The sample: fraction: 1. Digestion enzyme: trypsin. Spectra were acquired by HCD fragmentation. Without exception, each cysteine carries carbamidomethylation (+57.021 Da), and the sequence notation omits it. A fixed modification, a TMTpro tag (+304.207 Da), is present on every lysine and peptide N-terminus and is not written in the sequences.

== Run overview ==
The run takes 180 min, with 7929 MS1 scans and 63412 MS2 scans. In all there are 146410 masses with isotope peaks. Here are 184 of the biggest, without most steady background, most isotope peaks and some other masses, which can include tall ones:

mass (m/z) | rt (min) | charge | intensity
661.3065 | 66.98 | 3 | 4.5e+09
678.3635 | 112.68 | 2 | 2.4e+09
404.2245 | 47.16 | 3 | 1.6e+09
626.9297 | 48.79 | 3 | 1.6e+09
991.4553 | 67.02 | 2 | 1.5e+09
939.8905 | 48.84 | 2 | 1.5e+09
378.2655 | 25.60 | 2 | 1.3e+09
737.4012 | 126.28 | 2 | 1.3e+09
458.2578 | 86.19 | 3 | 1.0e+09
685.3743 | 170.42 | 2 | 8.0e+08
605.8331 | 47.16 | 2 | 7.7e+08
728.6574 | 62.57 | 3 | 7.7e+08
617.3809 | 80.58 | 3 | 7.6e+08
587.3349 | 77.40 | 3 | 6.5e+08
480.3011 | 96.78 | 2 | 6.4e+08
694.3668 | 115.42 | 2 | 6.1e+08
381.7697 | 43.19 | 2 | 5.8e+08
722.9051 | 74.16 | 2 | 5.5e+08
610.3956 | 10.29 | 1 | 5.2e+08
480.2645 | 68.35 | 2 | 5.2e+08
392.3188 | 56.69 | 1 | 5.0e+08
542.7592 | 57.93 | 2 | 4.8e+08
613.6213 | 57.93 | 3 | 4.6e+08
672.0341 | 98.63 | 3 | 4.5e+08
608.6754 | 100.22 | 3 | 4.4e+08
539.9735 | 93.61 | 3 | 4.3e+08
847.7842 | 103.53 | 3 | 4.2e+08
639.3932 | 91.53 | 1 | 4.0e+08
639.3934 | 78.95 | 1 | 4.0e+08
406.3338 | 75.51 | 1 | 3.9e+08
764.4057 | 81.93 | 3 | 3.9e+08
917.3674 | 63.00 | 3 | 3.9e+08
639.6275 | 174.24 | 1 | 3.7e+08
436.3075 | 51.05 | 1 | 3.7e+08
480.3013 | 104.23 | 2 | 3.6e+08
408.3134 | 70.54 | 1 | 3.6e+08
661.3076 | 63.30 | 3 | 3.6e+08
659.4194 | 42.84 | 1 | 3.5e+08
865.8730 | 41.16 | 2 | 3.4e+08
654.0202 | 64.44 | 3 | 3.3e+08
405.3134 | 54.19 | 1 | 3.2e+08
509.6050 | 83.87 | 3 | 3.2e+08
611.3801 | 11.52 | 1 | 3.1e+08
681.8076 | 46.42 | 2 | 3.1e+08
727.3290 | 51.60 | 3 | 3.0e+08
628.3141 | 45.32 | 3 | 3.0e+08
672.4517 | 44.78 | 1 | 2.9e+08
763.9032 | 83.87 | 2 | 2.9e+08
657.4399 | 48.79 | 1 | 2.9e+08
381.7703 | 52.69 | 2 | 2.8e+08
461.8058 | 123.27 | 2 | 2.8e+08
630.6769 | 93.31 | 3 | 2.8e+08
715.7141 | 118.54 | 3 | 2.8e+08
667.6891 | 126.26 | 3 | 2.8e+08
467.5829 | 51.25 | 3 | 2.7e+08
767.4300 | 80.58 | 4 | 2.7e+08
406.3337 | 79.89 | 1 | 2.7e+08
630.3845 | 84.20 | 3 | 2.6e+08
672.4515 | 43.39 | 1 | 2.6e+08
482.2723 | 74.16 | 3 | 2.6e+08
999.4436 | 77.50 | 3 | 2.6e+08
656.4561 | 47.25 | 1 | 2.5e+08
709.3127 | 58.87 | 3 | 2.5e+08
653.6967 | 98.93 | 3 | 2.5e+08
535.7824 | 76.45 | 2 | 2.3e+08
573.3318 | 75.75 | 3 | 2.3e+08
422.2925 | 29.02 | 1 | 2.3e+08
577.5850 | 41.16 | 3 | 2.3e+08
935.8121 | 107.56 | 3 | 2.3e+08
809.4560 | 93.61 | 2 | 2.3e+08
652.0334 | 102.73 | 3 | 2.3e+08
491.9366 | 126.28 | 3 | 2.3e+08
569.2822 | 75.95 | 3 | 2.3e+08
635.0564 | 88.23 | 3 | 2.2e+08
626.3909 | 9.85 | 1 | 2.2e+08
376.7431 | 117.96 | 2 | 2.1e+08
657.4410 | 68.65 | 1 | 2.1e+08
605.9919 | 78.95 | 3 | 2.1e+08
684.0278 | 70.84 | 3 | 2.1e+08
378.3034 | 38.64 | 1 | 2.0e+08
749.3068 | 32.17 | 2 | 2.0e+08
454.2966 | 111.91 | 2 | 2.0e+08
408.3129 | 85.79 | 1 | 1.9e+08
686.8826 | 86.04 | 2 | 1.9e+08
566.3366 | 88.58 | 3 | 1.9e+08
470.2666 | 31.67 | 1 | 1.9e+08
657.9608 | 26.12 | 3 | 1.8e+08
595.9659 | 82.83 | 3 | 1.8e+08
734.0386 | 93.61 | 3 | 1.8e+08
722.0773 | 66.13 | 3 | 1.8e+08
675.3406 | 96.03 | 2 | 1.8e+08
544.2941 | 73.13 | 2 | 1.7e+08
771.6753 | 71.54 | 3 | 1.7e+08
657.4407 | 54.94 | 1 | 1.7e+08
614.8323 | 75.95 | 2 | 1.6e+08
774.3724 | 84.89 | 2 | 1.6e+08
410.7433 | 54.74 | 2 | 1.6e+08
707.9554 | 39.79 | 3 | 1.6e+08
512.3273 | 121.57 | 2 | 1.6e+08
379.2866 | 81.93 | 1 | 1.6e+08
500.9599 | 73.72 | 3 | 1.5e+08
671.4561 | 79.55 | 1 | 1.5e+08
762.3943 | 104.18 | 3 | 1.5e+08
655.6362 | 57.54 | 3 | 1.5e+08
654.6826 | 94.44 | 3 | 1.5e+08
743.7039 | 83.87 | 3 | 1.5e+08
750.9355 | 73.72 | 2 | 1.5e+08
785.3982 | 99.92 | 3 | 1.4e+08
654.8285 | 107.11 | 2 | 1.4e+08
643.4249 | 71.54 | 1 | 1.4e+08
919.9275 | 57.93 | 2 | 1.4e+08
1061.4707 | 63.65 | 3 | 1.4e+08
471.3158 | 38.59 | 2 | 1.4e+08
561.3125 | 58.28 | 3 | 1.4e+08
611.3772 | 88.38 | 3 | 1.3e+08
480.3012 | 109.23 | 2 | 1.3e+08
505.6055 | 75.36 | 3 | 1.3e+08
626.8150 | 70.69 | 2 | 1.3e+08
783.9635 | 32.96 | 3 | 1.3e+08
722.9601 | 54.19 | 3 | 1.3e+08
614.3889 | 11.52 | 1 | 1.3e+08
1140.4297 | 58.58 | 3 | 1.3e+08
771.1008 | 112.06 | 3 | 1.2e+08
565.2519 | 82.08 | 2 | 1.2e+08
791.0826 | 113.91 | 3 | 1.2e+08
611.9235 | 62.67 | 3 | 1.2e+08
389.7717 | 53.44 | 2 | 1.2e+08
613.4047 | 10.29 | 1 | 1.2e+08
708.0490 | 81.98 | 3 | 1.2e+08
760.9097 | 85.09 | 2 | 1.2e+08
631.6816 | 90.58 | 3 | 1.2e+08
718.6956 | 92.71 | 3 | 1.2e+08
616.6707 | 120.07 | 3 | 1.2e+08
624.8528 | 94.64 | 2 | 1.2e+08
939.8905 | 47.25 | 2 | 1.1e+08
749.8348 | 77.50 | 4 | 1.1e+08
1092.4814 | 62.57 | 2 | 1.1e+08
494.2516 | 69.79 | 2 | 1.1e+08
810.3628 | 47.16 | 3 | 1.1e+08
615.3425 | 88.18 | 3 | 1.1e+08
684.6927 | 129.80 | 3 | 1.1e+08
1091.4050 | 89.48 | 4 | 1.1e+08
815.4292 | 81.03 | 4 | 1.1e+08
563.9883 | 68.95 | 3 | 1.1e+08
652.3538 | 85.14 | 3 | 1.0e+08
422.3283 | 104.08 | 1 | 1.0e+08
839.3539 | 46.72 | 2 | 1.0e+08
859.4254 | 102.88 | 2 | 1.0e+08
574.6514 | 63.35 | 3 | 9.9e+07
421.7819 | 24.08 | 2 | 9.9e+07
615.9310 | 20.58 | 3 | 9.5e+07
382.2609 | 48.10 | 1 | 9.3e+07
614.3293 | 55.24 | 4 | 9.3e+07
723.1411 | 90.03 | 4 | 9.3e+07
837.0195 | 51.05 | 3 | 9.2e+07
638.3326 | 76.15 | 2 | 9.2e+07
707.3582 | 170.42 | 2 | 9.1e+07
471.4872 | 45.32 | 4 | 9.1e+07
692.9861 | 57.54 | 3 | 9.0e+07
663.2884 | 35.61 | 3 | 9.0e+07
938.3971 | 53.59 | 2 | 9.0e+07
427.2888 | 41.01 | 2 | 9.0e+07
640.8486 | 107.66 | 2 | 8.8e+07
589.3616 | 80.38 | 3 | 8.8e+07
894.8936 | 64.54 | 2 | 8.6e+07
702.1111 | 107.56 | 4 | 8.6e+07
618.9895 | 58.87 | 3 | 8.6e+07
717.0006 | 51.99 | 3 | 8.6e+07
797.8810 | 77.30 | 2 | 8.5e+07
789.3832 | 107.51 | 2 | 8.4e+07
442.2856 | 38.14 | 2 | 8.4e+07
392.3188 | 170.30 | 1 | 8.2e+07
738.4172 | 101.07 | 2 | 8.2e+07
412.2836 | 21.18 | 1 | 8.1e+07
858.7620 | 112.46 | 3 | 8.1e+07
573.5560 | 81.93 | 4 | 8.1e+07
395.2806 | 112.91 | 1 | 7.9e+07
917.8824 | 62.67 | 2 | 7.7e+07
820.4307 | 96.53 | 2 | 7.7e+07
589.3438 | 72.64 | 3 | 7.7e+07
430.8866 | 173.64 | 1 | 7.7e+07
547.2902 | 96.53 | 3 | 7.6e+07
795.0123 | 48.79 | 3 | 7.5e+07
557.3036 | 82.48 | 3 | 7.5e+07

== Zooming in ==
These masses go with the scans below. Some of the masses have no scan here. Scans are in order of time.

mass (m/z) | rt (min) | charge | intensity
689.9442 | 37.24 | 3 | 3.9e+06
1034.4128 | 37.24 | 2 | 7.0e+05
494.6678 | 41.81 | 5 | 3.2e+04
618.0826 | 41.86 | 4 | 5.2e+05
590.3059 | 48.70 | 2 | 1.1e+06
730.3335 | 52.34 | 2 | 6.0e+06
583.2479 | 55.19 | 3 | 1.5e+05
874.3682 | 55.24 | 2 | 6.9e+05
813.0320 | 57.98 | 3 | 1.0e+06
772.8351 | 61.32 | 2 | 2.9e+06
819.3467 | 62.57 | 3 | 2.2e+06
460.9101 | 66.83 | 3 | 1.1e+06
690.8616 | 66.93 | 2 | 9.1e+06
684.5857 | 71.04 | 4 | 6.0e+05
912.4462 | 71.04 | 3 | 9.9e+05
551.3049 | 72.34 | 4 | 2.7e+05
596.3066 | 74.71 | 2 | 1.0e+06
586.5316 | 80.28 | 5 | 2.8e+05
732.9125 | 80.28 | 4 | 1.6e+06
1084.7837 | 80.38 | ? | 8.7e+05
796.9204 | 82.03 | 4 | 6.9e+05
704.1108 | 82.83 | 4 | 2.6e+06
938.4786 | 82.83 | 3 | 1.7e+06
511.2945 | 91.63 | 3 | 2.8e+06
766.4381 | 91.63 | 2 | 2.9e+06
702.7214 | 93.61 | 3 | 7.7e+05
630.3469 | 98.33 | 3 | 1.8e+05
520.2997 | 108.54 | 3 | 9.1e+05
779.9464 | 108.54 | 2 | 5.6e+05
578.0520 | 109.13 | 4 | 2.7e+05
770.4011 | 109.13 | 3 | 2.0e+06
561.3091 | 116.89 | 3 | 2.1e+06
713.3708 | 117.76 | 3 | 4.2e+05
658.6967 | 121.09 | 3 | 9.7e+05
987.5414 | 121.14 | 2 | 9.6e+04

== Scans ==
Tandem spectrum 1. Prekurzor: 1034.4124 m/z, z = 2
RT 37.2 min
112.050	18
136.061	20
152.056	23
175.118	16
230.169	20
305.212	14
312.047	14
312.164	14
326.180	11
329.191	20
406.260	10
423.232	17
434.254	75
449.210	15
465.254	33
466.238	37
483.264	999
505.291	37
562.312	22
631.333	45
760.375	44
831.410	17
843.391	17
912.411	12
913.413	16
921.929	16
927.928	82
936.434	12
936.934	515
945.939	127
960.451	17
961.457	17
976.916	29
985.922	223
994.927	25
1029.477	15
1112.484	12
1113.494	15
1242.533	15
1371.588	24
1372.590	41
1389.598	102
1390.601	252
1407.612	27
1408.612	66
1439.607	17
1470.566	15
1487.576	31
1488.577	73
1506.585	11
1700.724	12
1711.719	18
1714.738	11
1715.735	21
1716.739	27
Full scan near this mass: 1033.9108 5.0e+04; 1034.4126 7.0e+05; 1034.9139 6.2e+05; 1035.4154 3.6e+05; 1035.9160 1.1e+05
Hits: {"EAGS[Phospho]EAES[Phospho]SSADPGPGR": 0.90}
What each peak is: 175.118 (y1); 305.212 (intact tag); 312.164 (y3-NH3); 329.191 (y3); 406.260 (a1); 434.254 (b1); 466.238 (y5-NH3); 483.264 (y5); 505.291 (b2); 562.312 (b3); 631.333 (b4-H3PO4); 760.375 (b5-H3PO4); 831.410 (b6-H3PO4); 843.391 (y9); 912.411 (y10-H3PO4); 960.451 (b7-H3PO4); 961.457 (b7-H3PO4 M+1); 1112.484 (y12-H3PO4); 1113.494 (y12-H3PO4 M+1); 1487.576 (b12-H3PO4)

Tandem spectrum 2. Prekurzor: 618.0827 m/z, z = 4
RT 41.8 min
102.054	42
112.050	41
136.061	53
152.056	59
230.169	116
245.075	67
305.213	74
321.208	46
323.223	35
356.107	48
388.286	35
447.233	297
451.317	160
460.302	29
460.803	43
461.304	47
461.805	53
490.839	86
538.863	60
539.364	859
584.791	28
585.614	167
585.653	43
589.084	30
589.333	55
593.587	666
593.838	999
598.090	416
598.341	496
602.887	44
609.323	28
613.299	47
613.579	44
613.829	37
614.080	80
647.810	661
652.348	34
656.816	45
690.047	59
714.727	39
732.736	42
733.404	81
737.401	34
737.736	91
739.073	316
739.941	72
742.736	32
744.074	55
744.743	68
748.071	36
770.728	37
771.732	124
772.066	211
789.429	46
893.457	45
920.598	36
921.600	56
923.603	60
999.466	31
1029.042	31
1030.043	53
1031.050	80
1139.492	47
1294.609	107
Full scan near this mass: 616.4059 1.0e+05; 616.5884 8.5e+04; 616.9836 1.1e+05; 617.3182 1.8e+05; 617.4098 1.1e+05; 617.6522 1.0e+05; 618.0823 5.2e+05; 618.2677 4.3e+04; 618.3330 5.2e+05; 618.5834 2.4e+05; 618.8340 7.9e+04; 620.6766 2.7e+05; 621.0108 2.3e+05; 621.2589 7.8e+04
Hits: {"RTSEDTSSGS[Phospho]PPKK": 0.90}
What each peak is: 102.054 (E immonium); 305.213 (intact tag); 447.233 (b5++); 451.317 (y1); 490.839 (y3++); 539.364 (y4++); 584.791 (b8++); 593.587 (prec-H3PO4++++); 593.838 (prec-H3PO4++++ M+1); 613.299 (b9++); 613.579 (prec-H2O++++); 613.829 (prec-NH3++++); 614.080 (prec-NH3++++ M+1); 647.810 (b10-H3PO4++); 739.941 (y9-H3PO4++); 893.457 (b5); 1294.609 (b10-H3PO4)

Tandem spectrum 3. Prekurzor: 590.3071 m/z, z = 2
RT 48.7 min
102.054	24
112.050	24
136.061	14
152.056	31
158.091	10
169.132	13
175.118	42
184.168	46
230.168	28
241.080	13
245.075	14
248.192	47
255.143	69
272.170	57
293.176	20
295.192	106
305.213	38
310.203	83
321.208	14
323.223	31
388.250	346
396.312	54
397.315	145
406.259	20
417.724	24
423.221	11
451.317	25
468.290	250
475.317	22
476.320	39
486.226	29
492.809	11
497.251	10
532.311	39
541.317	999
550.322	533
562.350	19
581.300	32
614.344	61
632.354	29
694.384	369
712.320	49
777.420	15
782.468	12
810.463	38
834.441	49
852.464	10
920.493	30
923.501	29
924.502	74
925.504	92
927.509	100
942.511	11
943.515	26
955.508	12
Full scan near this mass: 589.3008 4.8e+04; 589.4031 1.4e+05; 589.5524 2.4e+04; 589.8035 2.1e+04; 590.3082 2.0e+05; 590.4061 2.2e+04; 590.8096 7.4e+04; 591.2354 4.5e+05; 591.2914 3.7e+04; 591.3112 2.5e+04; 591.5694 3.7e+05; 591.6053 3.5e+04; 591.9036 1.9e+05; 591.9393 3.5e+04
Hits: {"T[Phospho]PEPVPR": 0.95}
What each peak is: 102.054 (E immonium); 158.091 (y1-NH3); 175.118 (y1); 255.143 (y2-NH3); 272.170 (y2); 305.213 (intact tag); 423.221 (int. PEPV); 468.290 (y4); 486.226 (b1); 541.317 (prec-H3PO4++); 581.300 (prec-H2O++); 614.344 (b3-H3PO4); 694.384 (y6); 712.320 (b3); 810.463 (b5-H3PO4)

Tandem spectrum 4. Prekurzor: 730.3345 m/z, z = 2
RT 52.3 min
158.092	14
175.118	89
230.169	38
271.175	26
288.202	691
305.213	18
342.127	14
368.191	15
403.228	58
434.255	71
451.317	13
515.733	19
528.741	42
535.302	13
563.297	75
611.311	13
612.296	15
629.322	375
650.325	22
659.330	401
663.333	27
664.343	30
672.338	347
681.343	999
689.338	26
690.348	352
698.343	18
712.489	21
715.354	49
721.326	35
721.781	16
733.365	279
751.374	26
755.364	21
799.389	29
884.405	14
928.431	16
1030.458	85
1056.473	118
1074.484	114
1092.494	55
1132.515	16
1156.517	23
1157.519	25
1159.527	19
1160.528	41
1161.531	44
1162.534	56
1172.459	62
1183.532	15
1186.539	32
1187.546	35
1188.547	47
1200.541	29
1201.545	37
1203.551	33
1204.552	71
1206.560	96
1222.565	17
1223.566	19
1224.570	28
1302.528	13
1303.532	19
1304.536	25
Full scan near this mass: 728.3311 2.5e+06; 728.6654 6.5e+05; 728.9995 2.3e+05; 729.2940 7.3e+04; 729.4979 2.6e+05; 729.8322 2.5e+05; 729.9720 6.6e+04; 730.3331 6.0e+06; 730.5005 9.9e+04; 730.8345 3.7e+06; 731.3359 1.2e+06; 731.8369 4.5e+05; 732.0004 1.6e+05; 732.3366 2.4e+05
Hits: {"EETS[Phospho]PEDLR": 0.99}
What each peak is: 158.092 (y1-NH3); 175.118 (y1); 271.175 (y2-NH3); 288.202 (y2); 305.213 (intact tag); 342.127 (int. PED); 403.228 (y3); 434.255 (b1); 535.302 (a2); 563.297 (b2); 611.311 (y5-H2O); 612.296 (y5-NH3); 629.322 (y5); 664.343 (b3); 681.343 (prec-H3PO4++); 698.343 (y6-H3PO4); 721.326 (prec-H2O++); 733.365 (b4-H3PO4); 799.389 (y7-H3PO4); 928.431 (y8-H3PO4); 1074.484 (b7-H3PO4); 1172.459 (b7)

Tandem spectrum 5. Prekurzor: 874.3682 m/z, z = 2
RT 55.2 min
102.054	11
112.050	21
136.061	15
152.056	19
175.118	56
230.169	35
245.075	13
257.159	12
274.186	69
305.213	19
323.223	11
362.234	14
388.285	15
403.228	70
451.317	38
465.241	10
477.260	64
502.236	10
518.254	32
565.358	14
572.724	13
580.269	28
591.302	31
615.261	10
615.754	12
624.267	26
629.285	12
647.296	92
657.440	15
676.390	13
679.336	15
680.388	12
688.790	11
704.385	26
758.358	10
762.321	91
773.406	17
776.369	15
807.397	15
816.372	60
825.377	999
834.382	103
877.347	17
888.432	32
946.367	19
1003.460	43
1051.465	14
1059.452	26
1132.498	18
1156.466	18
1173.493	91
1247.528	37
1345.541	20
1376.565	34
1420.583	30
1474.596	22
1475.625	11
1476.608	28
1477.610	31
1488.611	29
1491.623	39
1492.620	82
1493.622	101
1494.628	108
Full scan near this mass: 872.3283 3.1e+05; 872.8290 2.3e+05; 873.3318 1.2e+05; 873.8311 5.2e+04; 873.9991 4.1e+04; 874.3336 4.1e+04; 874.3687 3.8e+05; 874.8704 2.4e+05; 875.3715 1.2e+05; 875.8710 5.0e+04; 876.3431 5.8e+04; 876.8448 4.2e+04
Hits: {"GDNIS[Phospho]DDEDEVR": 0.99}
What each peak is: 102.054 (E immonium); 175.118 (y1); 245.075 (int. DE); 257.159 (y2-NH3); 274.186 (y2); 305.213 (intact tag); 362.234 (b1); 403.228 (y3); 477.260 (b2); 518.254 (y4); 591.302 (b3); 629.285 (y5-H2O); 647.296 (y5); 676.390 (a4); 704.385 (b4); 762.321 (y6); 773.406 (b5-H3PO4); 825.377 (prec-H3PO4++); 877.347 (y7); 888.432 (b6-H3PO4); 946.367 (y8-H3PO4); 1003.460 (b7-H3PO4); 1059.452 (y9-H3PO4); 1132.498 (b8-H3PO4); 1173.493 (y10-H3PO4); 1247.528 (b9-H3PO4); 1376.565 (b10-H3PO4); 1475.625 (b11-H3PO4)

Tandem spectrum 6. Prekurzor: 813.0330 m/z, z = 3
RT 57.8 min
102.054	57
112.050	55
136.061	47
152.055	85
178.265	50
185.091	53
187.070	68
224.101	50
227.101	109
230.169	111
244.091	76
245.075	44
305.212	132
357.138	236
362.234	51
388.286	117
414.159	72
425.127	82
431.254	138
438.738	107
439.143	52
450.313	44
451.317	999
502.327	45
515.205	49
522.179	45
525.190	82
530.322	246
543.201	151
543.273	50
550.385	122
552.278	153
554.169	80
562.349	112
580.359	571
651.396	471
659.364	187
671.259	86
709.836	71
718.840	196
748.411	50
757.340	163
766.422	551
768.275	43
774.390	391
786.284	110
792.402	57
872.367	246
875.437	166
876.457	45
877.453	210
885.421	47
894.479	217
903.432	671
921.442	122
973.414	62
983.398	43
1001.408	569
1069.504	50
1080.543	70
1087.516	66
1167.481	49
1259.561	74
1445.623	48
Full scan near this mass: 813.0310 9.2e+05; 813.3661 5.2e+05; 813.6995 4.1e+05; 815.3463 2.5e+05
Hits: {"GS[Phospho]VEDEPSGDGEQDAEK": 0.99}
What each peak is: 102.054 (E immonium); 185.091 (int. PS); 187.070 (int. GE); 227.101 (int. EP); 244.091 (int. QD); 245.075 (int. ED); 305.212 (intact tag); 357.138 (int. PSGD); 362.234 (b1); 414.159 (int. PSGDG); 431.254 (b2-H3PO4); 438.738 (y5-H2O++); 451.317 (y1); 530.322 (b3-H3PO4); 543.201 (int. PSGDGE); 562.349 (y2-H2O); 580.359 (y2); 651.396 (y3); 659.364 (b4-H3PO4); 709.836 (y11-H2O++); 718.840 (y11++); 748.411 (y4-H2O); 757.340 (b4); 766.422 (y4); 774.390 (b5-H3PO4); 872.367 (b5); 877.453 (y5-NH3); 894.479 (y5); 903.432 (b6-H3PO4); 973.414 (a6); 983.398 (b6-H2O); 1001.408 (b6); 1080.543 (y7); 1087.516 (b8-H3PO4); 1167.481 (b8-H2O); 1259.561 (b10-H3PO4); 1445.623 (b12-H3PO4)

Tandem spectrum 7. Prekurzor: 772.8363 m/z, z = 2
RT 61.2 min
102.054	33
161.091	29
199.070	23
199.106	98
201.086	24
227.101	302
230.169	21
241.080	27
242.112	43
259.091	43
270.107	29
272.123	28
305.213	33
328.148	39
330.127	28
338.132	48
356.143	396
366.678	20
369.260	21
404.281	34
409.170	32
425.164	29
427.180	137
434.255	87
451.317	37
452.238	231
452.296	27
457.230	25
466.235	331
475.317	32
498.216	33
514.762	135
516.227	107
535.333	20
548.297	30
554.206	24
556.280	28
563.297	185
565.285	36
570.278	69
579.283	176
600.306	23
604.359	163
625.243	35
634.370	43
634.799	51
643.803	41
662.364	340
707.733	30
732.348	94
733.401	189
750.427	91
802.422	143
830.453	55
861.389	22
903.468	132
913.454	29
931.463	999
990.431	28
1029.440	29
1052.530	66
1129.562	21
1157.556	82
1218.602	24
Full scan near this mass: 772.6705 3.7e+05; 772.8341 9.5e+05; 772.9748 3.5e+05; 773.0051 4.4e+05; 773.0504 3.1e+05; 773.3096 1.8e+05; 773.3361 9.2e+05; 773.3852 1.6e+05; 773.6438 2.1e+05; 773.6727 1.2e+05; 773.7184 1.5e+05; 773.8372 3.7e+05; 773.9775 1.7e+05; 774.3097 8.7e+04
Hits: {"EEVAS[Phospho]EPEEAA": 0.99}
What each peak is: 102.054 (E immonium); 161.091 (y2); 272.123 (y3-H2O); 305.213 (intact tag); 330.127 (int. EEA); 338.132 (int. EPE-H2O); 356.143 (int. EPE); 427.180 (int. PEEA); 434.255 (b1); 498.216 (y5-H2O); 516.227 (y5); 563.297 (b2); 634.370 (a3); 662.364 (b3); 733.401 (b4); 802.422 (b5-H3PO4); 931.463 (b6-H3PO4); 1029.440 (b6); 1157.556 (b8-H3PO4)

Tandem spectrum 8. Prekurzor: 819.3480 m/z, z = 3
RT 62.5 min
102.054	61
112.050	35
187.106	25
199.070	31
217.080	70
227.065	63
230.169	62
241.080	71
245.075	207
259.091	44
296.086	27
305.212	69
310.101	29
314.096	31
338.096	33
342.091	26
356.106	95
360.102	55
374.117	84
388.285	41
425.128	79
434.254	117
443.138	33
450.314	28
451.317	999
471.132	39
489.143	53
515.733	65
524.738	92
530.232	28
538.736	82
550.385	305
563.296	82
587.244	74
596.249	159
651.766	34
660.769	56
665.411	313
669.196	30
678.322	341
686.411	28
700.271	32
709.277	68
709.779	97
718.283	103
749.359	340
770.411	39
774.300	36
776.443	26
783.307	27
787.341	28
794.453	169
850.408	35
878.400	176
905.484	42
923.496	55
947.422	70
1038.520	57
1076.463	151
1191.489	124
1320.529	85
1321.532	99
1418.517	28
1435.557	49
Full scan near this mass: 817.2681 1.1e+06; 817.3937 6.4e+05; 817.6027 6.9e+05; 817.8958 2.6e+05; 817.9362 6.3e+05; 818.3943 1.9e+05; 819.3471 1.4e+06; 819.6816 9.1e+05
Hits: {"EEDAES[Phospho]EDEDEEDVK": 0.99}
What each peak is: 102.054 (E immonium); 217.080 (int. ED-CO); 227.065 (int. ED-H2O); 241.080 (int. EE-H2O); 245.075 (int. ED); 259.091 (int. EE); 305.212 (intact tag); 342.091 (int. DED-H2O); 356.106 (int. EDE-H2O); 360.102 (int. DED); 374.117 (int. EDE); 434.254 (b1); 451.317 (y1); 489.143 (int. EDED); 550.385 (y2); 563.296 (b2); 665.411 (y3); 678.322 (b3); 749.359 (b4); 776.443 (y4-H2O); 794.453 (y4); 850.408 (a5); 878.400 (b5); 905.484 (y5-H2O); 923.496 (y5); 947.422 (b6-H3PO4); 1038.520 (y6); 1076.463 (b7-H3PO4); 1191.489 (b8-H3PO4); 1320.529 (b9-H3PO4); 1321.532 (b9-H3PO4 M+1); 1418.517 (b9); 1435.557 (b10-H3PO4)

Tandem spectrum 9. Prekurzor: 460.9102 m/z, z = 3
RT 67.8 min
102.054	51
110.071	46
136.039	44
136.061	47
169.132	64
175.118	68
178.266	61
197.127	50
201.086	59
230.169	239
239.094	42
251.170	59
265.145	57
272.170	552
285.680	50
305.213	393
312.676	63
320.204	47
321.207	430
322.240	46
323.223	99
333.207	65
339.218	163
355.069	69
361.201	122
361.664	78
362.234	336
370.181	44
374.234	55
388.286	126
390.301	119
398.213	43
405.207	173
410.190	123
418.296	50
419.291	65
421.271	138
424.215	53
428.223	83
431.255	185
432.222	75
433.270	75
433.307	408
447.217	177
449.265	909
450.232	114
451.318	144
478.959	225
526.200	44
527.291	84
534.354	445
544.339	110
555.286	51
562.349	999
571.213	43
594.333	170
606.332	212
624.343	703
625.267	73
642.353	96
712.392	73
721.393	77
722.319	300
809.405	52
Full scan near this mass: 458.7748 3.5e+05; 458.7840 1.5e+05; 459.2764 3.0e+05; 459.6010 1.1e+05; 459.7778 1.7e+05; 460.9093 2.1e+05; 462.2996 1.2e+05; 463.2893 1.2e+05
Hits: {"GSLPPVSS[Phospho]PR": 0.90, "GSLPPVS[Phospho]SPR": 0.10}
What each peak is, assuming the first: 169.132 (int. PV-CO); 175.118 (y1); 197.127 (int. PV); 272.170 (y2); 305.213 (intact tag); 312.676 (y6-H3PO4++); 361.201 (y7-H3PO4++); 361.664 (y6++); 362.234 (b1); 410.190 (y7++); 421.271 (a2); 428.223 (y4-H3PO4); 431.255 (b2-H2O); 449.265 (b2); 526.200 (y4); 527.291 (y5-H3PO4); 534.354 (a3); 544.339 (b3-H2O); 562.349 (b3); 624.343 (y6-H3PO4); 625.267 (y5); 721.393 (y7-H3PO4); 722.319 (y6)

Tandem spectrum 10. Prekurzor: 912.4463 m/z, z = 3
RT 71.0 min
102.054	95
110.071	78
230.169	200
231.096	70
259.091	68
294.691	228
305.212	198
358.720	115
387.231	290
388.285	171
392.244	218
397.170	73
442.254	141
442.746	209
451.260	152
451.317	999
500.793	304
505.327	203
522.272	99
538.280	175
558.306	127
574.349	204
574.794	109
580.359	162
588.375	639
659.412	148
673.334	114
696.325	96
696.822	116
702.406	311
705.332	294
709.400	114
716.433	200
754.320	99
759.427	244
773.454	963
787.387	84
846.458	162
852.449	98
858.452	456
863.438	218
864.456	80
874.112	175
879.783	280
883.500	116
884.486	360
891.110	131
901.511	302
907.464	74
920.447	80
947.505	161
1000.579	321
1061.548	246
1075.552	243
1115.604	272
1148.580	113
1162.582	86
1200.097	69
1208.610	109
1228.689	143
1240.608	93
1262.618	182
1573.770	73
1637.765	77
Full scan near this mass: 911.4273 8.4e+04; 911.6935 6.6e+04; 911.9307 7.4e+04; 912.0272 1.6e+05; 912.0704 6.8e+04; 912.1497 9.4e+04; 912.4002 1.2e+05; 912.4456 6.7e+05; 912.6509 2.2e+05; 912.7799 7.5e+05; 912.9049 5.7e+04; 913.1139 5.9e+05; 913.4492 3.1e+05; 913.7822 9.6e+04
Hits: {"SLS[Phospho]QGSTNSNM[Oxidation]LDVQGGAHK": 0.90}
What each peak is: 110.071 (H immonium); 294.691 (y2++); 305.212 (intact tag); 358.720 (y4++); 387.231 (y5++); 392.244 (b1); 442.746 (y6-NH3++); 451.260 (y6++); 451.317 (y1); 500.793 (y7++); 505.327 (b2); 558.306 (y8++); 574.349 (b3-H3PO4); 588.375 (y2); 659.412 (y3); 702.406 (b4-H3PO4); 716.433 (y4); 759.427 (b5-H3PO4); 773.454 (y5); 846.458 (b6-H3PO4); 879.783 (prec-H3PO4+++); 884.486 (y6-NH3); 891.110 (prec-CH4SO+++); 901.511 (y6); 947.505 (b7-H3PO4); 1000.579 (y7); 1061.548 (b8-H3PO4); 1115.604 (y8); 1148.580 (b9-H3PO4); 1228.689 (y9); 1262.618 (b10-H3PO4); 1637.765 (b13-H3PO4)

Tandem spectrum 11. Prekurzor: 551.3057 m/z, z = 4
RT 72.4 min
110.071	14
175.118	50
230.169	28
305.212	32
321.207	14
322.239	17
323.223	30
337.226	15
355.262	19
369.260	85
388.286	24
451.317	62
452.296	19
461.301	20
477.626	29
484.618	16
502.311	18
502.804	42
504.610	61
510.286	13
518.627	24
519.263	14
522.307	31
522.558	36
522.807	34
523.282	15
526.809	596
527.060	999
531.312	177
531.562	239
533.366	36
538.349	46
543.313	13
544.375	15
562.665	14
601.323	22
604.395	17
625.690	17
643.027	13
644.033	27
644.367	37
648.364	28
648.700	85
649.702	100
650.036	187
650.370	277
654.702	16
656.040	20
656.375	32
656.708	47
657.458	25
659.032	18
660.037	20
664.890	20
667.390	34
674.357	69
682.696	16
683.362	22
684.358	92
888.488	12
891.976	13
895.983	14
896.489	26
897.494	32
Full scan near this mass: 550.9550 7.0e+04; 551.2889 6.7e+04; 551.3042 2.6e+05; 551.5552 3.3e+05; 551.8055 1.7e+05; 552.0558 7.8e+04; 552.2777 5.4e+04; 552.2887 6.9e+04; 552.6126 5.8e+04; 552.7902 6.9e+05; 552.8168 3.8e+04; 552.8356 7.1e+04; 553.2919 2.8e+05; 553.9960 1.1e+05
Hits: no peptide assigned

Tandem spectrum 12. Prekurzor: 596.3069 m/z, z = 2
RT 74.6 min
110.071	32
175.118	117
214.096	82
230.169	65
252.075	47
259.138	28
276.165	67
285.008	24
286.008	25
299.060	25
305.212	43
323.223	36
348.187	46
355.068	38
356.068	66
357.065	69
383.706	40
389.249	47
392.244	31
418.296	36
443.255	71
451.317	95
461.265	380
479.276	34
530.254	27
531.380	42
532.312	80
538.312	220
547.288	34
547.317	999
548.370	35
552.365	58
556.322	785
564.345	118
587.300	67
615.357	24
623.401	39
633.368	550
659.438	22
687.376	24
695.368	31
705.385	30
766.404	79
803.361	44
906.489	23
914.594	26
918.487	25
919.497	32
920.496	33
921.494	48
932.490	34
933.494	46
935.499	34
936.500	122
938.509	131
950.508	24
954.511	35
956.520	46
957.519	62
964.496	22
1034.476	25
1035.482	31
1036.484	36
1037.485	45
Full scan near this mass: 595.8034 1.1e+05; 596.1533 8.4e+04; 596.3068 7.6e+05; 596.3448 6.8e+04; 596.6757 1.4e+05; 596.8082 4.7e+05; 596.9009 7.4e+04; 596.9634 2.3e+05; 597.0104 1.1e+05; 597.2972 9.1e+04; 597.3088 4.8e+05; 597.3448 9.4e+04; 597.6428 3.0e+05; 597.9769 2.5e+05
Hits: {"SS[Phospho]PFLTR": 0.98}
What each peak is: 175.118 (y1); 259.138 (y2-NH3); 276.165 (y2); 305.212 (intact tag); 389.249 (y3); 392.244 (b1); 461.265 (b2-H3PO4); 547.317 (prec-H3PO4++); 587.300 (prec-H2O++); 615.357 (y5-H2O); 633.368 (y5); 705.385 (b4-H3PO4); 803.361 (b4)

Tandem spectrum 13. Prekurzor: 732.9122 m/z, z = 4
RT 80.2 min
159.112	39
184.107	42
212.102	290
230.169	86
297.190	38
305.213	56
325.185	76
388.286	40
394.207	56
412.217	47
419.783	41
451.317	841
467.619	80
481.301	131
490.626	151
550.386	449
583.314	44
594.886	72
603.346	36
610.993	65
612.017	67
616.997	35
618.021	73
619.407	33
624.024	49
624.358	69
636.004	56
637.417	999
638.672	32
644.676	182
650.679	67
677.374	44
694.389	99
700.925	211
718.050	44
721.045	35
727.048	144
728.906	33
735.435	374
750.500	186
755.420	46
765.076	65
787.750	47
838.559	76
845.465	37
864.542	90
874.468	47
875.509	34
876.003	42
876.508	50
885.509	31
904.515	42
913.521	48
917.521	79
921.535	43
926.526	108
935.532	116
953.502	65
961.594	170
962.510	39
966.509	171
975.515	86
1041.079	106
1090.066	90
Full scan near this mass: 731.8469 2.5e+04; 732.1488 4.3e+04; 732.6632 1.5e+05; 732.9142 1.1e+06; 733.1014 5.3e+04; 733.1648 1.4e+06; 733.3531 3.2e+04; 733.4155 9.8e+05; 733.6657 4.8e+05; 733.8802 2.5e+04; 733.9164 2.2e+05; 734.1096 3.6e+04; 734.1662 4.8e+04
Hits: {"TKPPRPDS[Phospho]PTTTPNISVK": 0.98}
What each peak is: 184.107 (int. PN-CO); 212.102 (int. PN); 305.213 (intact tag); 325.185 (int. PNI); 412.217 (int. PNIS); 419.783 (b2++); 451.317 (y1); 467.619 (b7+++); 481.301 (y6++); 550.386 (y2); 594.886 (b5++); 619.407 (y3-H2O); 624.358 (y9-NH3++); 637.417 (y3); 700.925 (b7++); 727.048 (b14+++); 735.435 (b8-H3PO4++); 750.500 (y4); 838.559 (b2); 864.542 (y5); 874.468 (b10-H2O++); 935.532 (b12-H3PO4++); 961.594 (y6); 975.515 (b12-H2O++); 1041.079 (b14-H3PO4++); 1090.066 (b14++)

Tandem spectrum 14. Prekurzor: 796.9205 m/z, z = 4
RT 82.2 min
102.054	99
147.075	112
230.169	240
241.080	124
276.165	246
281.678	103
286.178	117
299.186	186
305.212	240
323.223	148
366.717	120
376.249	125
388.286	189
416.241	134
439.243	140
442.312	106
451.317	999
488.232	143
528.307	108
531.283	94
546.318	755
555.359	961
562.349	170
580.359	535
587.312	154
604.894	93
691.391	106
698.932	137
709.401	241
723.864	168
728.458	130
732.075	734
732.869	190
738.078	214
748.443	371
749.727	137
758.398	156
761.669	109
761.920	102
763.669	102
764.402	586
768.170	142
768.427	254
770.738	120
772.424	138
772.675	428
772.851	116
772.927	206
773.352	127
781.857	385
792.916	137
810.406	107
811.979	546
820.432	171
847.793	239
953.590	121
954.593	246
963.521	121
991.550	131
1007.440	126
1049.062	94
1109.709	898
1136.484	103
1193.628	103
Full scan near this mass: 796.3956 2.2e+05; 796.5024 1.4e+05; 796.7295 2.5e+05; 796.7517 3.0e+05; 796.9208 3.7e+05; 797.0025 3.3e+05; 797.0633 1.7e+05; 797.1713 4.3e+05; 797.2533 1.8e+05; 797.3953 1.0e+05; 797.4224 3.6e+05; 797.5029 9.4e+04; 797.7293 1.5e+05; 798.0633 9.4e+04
Hits: {"ATS[Phospho]PPHLDGTSNPESTVPEKK": 0.90, "AT[Phospho]SPPHLDGTSNPESTVPEKK": 0.05}
What each peak is, assuming the first: 102.054 (E immonium); 305.212 (intact tag); 376.249 (b1); 439.243 (b6-H3PO4++); 442.312 (y2++); 451.317 (y1); 488.232 (b6++); 546.318 (b3-H3PO4); 555.359 (y4++); 562.349 (int. EK); 604.894 (y5++); 698.932 (y7++); 732.869 (b12-H3PO4++); 772.424 (prec-H3PO4++++); 772.675 (prec-H3PO4++++ M+1); 772.851 (b12-H2O++); 772.927 (prec-H3PO4++++ M+2); 773.352 (b12-H2O++ M+1); 781.857 (b12++); 811.979 (y9++); 847.793 (y18+++); 991.550 (y13++); 1049.062 (y14++); 1109.709 (y4)

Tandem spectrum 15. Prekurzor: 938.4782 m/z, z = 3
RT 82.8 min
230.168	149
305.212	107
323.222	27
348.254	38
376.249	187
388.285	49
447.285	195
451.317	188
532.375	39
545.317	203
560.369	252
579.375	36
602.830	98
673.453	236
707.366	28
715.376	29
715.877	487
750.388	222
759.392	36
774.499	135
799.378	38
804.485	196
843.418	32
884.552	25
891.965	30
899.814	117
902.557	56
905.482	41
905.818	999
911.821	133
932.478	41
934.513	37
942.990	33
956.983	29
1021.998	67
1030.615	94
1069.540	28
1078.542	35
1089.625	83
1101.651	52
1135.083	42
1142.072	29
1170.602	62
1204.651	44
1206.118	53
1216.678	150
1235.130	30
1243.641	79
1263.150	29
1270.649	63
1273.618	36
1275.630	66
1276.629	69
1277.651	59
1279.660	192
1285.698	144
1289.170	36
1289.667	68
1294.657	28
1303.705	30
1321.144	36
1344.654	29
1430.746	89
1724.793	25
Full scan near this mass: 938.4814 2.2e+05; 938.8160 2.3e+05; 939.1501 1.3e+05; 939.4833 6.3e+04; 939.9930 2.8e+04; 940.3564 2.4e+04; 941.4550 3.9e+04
Hits: {"AALLTQQADS[Phospho]PEDREPQQK": 0.99}
What each peak is: 305.212 (intact tag); 348.254 (a1); 376.249 (b1); 447.285 (b2); 451.317 (y1); 532.375 (a3); 545.317 (y6++); 560.369 (b3); 579.375 (y2); 602.830 (y7++); 673.453 (b4); 707.366 (y9-NH3++); 715.877 (y9++); 750.388 (y10-H3PO4++); 774.499 (b5); 799.378 (y10++); 804.485 (y4); 843.418 (y12-H3PO4++); 884.552 (b6-H2O); 891.965 (b14-H3PO4++); 902.557 (b6); 905.818 (prec-H3PO4+++); 932.478 (prec-H2O+++); 1021.998 (y15-H3PO4++); 1030.615 (b7); 1078.542 (y16-H3PO4++); 1089.625 (y6); 1101.651 (b8); 1135.083 (y17-H3PO4++); 1170.602 (y18-H3PO4++); 1204.651 (y7); 1216.678 (b9); 1285.698 (b10-H3PO4); 1430.746 (y9); 1724.793 (b13)

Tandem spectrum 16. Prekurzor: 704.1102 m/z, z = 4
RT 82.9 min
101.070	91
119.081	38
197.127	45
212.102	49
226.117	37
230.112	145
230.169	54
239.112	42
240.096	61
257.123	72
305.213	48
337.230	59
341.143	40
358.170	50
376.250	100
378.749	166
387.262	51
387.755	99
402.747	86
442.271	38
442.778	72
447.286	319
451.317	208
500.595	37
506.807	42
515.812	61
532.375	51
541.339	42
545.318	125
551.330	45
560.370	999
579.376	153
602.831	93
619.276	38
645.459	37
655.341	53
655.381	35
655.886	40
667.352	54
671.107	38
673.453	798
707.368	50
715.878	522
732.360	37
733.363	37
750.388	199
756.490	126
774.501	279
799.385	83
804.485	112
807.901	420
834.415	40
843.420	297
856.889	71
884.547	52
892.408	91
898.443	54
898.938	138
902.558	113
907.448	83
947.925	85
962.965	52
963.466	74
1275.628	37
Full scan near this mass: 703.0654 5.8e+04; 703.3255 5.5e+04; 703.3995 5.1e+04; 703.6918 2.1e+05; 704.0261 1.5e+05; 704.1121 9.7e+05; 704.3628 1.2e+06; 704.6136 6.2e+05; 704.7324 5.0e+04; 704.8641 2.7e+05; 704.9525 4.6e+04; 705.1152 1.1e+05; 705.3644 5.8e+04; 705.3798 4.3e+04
The same neutral mass as scan 15, in a different charge state and at about the same time. Recurring here: scan 15's b5, b6, y1, y2, y4, y6++, y7++ and y9++.
Hits: {"AALLTQQADS[Phospho]PEDREPQQK": 0.99}
What each peak is: 101.070 (Q immonium); 212.102 (int. TQ-H2O); 226.117 (int. PQ); 230.112 (int. TQ); 257.123 (int. QQ); 305.213 (intact tag); 358.170 (int. TQQ); 376.250 (b1); 402.747 (y4++); 447.286 (b2); 451.317 (y1); 532.375 (a3); 545.318 (y6++); 560.370 (b3); 579.376 (y2); 602.831 (y7++); 645.459 (a4); 667.352 (y8++); 673.453 (b4); 707.368 (y9-NH3++); 715.878 (y9++); 750.388 (y10-H3PO4++); 756.490 (b5-H2O); 774.501 (b5); 804.485 (y4); 807.901 (y11-H3PO4++); 843.420 (y12-H3PO4++); 856.889 (y11++); 884.547 (b6-H2O); 892.408 (y12++); 902.558 (b6); 907.448 (y13-H3PO4++); 947.925 (y13-NH3++)

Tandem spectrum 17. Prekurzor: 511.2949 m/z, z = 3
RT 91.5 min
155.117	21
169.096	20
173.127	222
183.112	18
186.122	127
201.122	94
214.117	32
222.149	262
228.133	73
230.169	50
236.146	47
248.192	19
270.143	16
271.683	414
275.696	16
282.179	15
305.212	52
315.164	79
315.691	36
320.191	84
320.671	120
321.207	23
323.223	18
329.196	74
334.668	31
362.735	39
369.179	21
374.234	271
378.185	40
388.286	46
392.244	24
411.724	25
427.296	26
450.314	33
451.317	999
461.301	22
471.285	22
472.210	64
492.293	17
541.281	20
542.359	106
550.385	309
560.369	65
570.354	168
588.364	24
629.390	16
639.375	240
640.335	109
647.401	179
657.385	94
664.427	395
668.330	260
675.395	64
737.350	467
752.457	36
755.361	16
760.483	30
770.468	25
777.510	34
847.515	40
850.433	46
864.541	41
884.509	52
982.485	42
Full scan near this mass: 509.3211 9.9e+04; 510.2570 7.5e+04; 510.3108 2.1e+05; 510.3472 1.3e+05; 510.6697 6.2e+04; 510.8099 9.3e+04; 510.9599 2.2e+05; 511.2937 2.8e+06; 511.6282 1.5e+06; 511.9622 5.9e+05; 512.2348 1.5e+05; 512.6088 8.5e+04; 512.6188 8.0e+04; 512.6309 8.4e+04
Hits: {"S[Phospho]PVSINVK": 0.99}
What each peak is: 173.127 (int. SI-CO); 183.112 (int. SI-H2O); 186.122 (int. NV-CO); 201.122 (int. SI); 214.117 (int. NV); 228.133 (int. IN); 275.696 (y2++); 305.212 (intact tag); 315.164 (int. SIN); 451.317 (y1); 471.285 (b2-H3PO4); 472.210 (b1); 550.385 (y2); 570.354 (b3-H3PO4); 640.335 (a3); 647.401 (y3-NH3); 657.385 (b4-H3PO4); 664.427 (y3); 668.330 (b3); 737.350 (b4-H2O); 755.361 (b4); 760.483 (y4-NH3); 770.468 (b5-H3PO4); 777.510 (y4); 847.515 (y5-NH3); 850.433 (b5-H2O); 864.541 (y5); 884.509 (b6-H3PO4); 982.485 (b6)

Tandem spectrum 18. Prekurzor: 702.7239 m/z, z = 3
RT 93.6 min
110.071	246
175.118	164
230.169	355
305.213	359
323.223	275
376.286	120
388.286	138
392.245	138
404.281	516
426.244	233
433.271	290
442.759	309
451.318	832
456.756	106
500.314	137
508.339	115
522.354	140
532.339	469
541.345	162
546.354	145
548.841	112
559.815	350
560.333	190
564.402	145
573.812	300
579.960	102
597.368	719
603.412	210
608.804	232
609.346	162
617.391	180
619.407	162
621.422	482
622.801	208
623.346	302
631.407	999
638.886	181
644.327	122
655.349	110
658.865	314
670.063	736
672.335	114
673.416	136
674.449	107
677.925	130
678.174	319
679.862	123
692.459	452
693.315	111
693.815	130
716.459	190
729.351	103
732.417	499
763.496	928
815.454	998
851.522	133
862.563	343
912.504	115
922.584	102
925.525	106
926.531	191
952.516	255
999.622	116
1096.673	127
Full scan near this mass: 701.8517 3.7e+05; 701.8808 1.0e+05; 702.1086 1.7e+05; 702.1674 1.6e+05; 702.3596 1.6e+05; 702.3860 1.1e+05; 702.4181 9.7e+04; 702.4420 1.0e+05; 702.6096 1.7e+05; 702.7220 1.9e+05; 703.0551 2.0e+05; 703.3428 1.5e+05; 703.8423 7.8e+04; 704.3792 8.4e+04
Hits: {"QIADT[Phospho]PPHVAAGLK": 0.99}
What each peak is: 110.071 (H immonium); 305.213 (intact tag); 433.271 (b1); 451.318 (y1); 500.314 (y7++); 546.354 (b2); 548.841 (y8++); 564.402 (y2); 573.812 (b8-H3PO4++); 597.368 (y9++); 603.412 (y3-H2O); 617.391 (b3); 621.422 (y3); 622.801 (b8++); 623.346 (b9-H3PO4++); 638.886 (y10-H3PO4++); 658.865 (b10-H3PO4++); 670.063 (prec-H3PO4+++); 672.335 (b9++); 674.449 (y4-H2O); 692.459 (y4); 732.417 (b4); 763.496 (y5); 815.454 (b5-H3PO4); 862.563 (y6); 912.504 (b6-H3PO4); 999.622 (y7); 1096.673 (y8)

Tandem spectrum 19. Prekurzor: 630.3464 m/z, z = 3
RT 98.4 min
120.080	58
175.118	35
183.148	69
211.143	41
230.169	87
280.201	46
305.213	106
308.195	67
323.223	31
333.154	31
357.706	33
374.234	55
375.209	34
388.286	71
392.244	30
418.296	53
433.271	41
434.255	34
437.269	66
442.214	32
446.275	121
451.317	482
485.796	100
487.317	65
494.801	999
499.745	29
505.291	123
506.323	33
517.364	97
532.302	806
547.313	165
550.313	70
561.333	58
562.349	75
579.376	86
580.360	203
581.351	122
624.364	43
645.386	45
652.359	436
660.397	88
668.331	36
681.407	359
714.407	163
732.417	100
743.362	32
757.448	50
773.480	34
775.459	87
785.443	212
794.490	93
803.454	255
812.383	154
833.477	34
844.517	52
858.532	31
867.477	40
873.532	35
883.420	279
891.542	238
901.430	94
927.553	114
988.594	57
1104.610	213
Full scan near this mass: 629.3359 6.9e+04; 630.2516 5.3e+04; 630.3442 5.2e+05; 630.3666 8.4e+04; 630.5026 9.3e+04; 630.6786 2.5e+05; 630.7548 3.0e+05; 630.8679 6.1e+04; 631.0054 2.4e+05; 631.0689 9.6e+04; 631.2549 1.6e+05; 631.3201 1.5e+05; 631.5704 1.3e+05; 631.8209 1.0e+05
Hits: {"SLT[Phospho]GSAPPLTEK": 0.45, "S[Phospho]LTGSAPPLTEK": 0.35}
What each peak is, assuming the first: 183.148 (int. PL-CO); 211.143 (int. PL); 305.213 (intact tag); 308.195 (int. PPL); 392.244 (b1); 437.269 (y5-H2O++); 446.275 (y5++); 451.317 (y1); 485.796 (y6-H2O++); 487.317 (b2-H2O); 494.801 (y6++); 562.349 (y2-H2O); 580.360 (y2); 645.386 (b4-H3PO4); 668.331 (b3-H2O); 681.407 (y3); 732.417 (b5-H3PO4); 743.362 (b4); 794.490 (y4); 803.454 (b6-H3PO4); 812.383 (b5-H2O); 873.532 (y5-H2O); 883.420 (b6-H2O); 891.542 (y5); 901.430 (b6); 988.594 (y6)

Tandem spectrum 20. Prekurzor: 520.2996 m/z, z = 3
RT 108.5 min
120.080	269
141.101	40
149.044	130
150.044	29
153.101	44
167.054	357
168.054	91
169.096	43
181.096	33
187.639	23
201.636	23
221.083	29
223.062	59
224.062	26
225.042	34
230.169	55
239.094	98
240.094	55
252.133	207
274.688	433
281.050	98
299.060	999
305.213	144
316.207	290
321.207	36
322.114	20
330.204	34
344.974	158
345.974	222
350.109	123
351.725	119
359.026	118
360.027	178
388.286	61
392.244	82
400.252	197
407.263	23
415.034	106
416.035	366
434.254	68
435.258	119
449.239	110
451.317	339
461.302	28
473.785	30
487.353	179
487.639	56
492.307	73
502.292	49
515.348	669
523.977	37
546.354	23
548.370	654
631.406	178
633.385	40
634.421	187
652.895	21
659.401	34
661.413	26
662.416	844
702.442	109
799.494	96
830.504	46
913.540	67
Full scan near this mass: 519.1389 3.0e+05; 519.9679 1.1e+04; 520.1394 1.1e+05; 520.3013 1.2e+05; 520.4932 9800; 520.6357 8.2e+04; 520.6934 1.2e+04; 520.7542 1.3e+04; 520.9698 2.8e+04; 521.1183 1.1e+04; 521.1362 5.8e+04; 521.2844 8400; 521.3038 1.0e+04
Hits: {"PIFPAT[Phospho]PK": 0.90}
What each peak is: 120.080 (F immonium); 141.101 (int. PA-CO); 169.096 (int. PA); 274.688 (y2++); 305.213 (intact tag); 316.207 (y3-H3PO4++); 350.109 (int. PAT[Phospho]); 351.725 (y4-H3PO4++); 400.252 (y5-H3PO4++); 449.239 (y5++); 451.317 (y1); 473.785 (y6-H3PO4++); 487.353 (a2); 487.639 (prec-H3PO4+++); 515.348 (b2); 548.370 (y2); 631.406 (y3-H3PO4); 634.421 (a3); 662.416 (b3); 702.442 (y4-H3PO4); 799.494 (y5-H3PO4); 830.504 (b5); 913.540 (b6-H3PO4)

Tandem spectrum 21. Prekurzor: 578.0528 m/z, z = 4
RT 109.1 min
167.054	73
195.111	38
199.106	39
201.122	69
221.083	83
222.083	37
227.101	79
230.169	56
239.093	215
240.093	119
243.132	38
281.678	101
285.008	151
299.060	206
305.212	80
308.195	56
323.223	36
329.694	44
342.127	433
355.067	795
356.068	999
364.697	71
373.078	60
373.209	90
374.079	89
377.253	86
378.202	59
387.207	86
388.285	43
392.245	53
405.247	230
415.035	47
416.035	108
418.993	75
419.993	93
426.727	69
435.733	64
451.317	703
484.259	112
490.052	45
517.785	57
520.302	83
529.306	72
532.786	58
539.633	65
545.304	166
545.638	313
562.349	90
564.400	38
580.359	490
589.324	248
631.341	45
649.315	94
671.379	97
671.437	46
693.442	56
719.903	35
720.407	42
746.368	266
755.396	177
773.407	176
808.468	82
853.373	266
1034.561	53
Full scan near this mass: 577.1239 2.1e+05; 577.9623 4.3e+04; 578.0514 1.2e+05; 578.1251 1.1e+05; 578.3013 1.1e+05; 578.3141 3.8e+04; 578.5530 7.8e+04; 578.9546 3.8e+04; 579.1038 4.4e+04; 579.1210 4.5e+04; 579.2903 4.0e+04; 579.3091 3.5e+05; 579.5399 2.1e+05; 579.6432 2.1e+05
Hits: {"SQS[Phospho]PSPPPLPEDLEK": 0.99}
What each peak is: 281.678 (y2-H2O++); 305.212 (intact tag); 308.195 (int. PPL); 342.127 (int. PED); 392.245 (b1); 405.247 (int. PPPL); 451.317 (y1); 517.785 (y6++); 520.302 (b2); 562.349 (y2-H2O); 580.359 (y2); 589.324 (b3-H3PO4); 631.341 (int. PPPLPE); 649.315 (int. PPLPED); 671.379 (y9++); 693.442 (y3); 719.903 (y10++); 720.407 (y10++ M+1); 773.407 (b5-H3PO4); 808.468 (y4); 853.373 (b5-H2O); 1034.561 (y6)

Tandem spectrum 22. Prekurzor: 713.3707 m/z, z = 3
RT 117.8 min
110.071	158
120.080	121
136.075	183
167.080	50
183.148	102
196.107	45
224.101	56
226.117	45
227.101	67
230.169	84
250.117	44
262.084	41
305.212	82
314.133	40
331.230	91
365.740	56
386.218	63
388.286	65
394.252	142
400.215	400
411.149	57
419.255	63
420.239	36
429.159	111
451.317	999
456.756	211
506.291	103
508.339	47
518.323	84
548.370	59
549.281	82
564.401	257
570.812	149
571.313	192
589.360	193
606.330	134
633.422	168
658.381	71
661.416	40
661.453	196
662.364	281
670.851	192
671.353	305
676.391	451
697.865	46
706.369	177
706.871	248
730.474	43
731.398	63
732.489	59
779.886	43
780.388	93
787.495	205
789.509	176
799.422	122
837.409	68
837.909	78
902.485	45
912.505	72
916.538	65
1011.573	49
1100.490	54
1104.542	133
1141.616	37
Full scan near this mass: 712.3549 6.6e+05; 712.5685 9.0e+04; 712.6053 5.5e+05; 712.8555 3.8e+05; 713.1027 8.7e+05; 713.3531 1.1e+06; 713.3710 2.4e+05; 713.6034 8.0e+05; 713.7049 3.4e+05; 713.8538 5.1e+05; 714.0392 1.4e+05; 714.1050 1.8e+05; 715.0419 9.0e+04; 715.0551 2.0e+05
Hits: {"NVASPESDFGVS[Phospho]LK": 0.99}
What each peak is: 120.080 (F immonium); 305.212 (intact tag); 314.133 (int. SPE); 419.255 (b1); 429.159 (int. PESD); 451.317 (y1); 518.323 (b2); 564.401 (y2); 589.360 (b3); 633.422 (y3-H3PO4); 658.381 (b4-H2O); 676.391 (b4); 731.398 (y3); 732.489 (y4-H3PO4); 789.509 (y5-H3PO4); 902.485 (b6); 1104.542 (b8)

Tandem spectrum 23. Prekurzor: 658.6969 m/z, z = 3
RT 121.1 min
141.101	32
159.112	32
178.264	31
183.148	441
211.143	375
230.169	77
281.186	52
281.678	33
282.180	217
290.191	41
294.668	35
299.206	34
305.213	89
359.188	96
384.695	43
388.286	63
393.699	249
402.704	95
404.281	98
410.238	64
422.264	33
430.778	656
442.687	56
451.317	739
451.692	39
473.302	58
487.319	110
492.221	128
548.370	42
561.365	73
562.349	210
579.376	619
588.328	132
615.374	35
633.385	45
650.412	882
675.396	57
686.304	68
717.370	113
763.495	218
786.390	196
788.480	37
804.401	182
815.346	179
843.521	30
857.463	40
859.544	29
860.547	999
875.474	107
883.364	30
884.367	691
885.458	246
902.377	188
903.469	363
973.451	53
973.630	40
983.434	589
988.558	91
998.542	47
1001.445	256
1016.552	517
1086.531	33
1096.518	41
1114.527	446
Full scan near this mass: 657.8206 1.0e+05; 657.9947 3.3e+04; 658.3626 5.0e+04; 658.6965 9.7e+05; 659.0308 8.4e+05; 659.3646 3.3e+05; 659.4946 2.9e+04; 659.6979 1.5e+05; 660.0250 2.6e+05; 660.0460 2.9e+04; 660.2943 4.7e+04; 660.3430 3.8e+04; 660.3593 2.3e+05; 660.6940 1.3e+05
Hits: {"VS[Phospho]DESVLPLAQK": 0.98}
What each peak is: 183.148 (int. LP-CO); 211.143 (int. LP); 281.678 (y2-NH3++); 282.180 (int. PLA); 290.191 (y2++); 305.213 (intact tag); 404.281 (b1); 410.238 (int. PLAQ); 422.264 (y5-NH3++); 430.778 (y5++); 451.317 (y1); 473.302 (b2-H3PO4); 487.319 (y6++); 561.365 (y2-H2O); 562.349 (y2-NH3); 579.376 (y2); 588.328 (b3-H3PO4); 633.385 (y3-NH3); 650.412 (y3); 686.304 (b3); 717.370 (b4-H3PO4); 763.495 (y4); 804.401 (b5-H3PO4); 815.346 (b4); 843.521 (y5-NH3); 860.547 (y5); 884.367 (b5-H2O); 902.377 (b5); 903.469 (b6-H3PO4); 973.451 (a6); 973.630 (y6); 983.434 (b6-H2O); 1001.445 (b6); 1016.552 (b7-H3PO4); 1086.531 (a7); 1096.518 (b7-H2O); 1114.527 (b7)

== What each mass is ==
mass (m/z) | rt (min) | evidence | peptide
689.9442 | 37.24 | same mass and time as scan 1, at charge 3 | EAGS[Phospho]EAES[Phospho]SSADPGPGR
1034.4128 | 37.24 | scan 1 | EAGS[Phospho]EAES[Phospho]SSADPGPGR
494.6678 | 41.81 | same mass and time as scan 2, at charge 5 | RTSEDTSSGS[Phospho]PPKK
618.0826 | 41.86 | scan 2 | RTSEDTSSGS[Phospho]PPKK
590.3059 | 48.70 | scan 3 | T[Phospho]PEPVPR
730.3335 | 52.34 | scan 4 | EETS[Phospho]PEDLR
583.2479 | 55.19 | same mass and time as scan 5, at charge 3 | GDNIS[Phospho]DDEDEVR
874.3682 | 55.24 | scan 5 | GDNIS[Phospho]DDEDEVR
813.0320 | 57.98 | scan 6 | GS[Phospho]VEDEPSGDGEQDAEK
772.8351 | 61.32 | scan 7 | EEVAS[Phospho]EPEEAA
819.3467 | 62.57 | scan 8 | EEDAES[Phospho]EDEDEEDVK
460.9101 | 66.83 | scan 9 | GSLPPVSS[Phospho]PR (site uncertain)
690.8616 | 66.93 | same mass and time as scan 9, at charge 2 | GSLPPVSS[Phospho]PR (site uncertain)
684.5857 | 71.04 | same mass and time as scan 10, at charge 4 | SLS[Phospho]QGSTNSNM[Oxidation]LDVQGGAHK
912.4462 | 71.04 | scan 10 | SLS[Phospho]QGSTNSNM[Oxidation]LDVQGGAHK
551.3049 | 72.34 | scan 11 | unknown
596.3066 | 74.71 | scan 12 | SS[Phospho]PFLTR
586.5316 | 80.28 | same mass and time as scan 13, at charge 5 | TKPPRPDS[Phospho]PTTTPNISVK
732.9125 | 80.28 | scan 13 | TKPPRPDS[Phospho]PTTTPNISVK
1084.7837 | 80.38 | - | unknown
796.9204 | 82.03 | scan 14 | ATS[Phospho]PPHLDGTSNPESTVPEKK (site uncertain)
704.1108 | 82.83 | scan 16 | AALLTQQADS[Phospho]PEDREPQQK
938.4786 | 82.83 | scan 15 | AALLTQQADS[Phospho]PEDREPQQK
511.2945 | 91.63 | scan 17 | S[Phospho]PVSINVK
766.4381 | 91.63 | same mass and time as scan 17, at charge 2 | S[Phospho]PVSINVK
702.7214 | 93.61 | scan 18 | QIADT[Phospho]PPHVAAGLK
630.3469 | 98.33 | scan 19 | SLT[Phospho]GSAPPLTEK (only a guess)
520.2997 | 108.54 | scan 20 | PIFPAT[Phospho]PK
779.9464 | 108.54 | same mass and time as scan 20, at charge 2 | PIFPAT[Phospho]PK
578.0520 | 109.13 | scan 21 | SQS[Phospho]PSPPPLPEDLEK
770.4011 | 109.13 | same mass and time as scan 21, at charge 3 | SQS[Phospho]PSPPPLPEDLEK
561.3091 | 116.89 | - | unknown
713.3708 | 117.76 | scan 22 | NVASPESDFGVS[Phospho]LK
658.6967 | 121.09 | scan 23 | VS[Phospho]DESVLPLAQK
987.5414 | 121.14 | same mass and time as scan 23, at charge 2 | VS[Phospho]DESVLPLAQK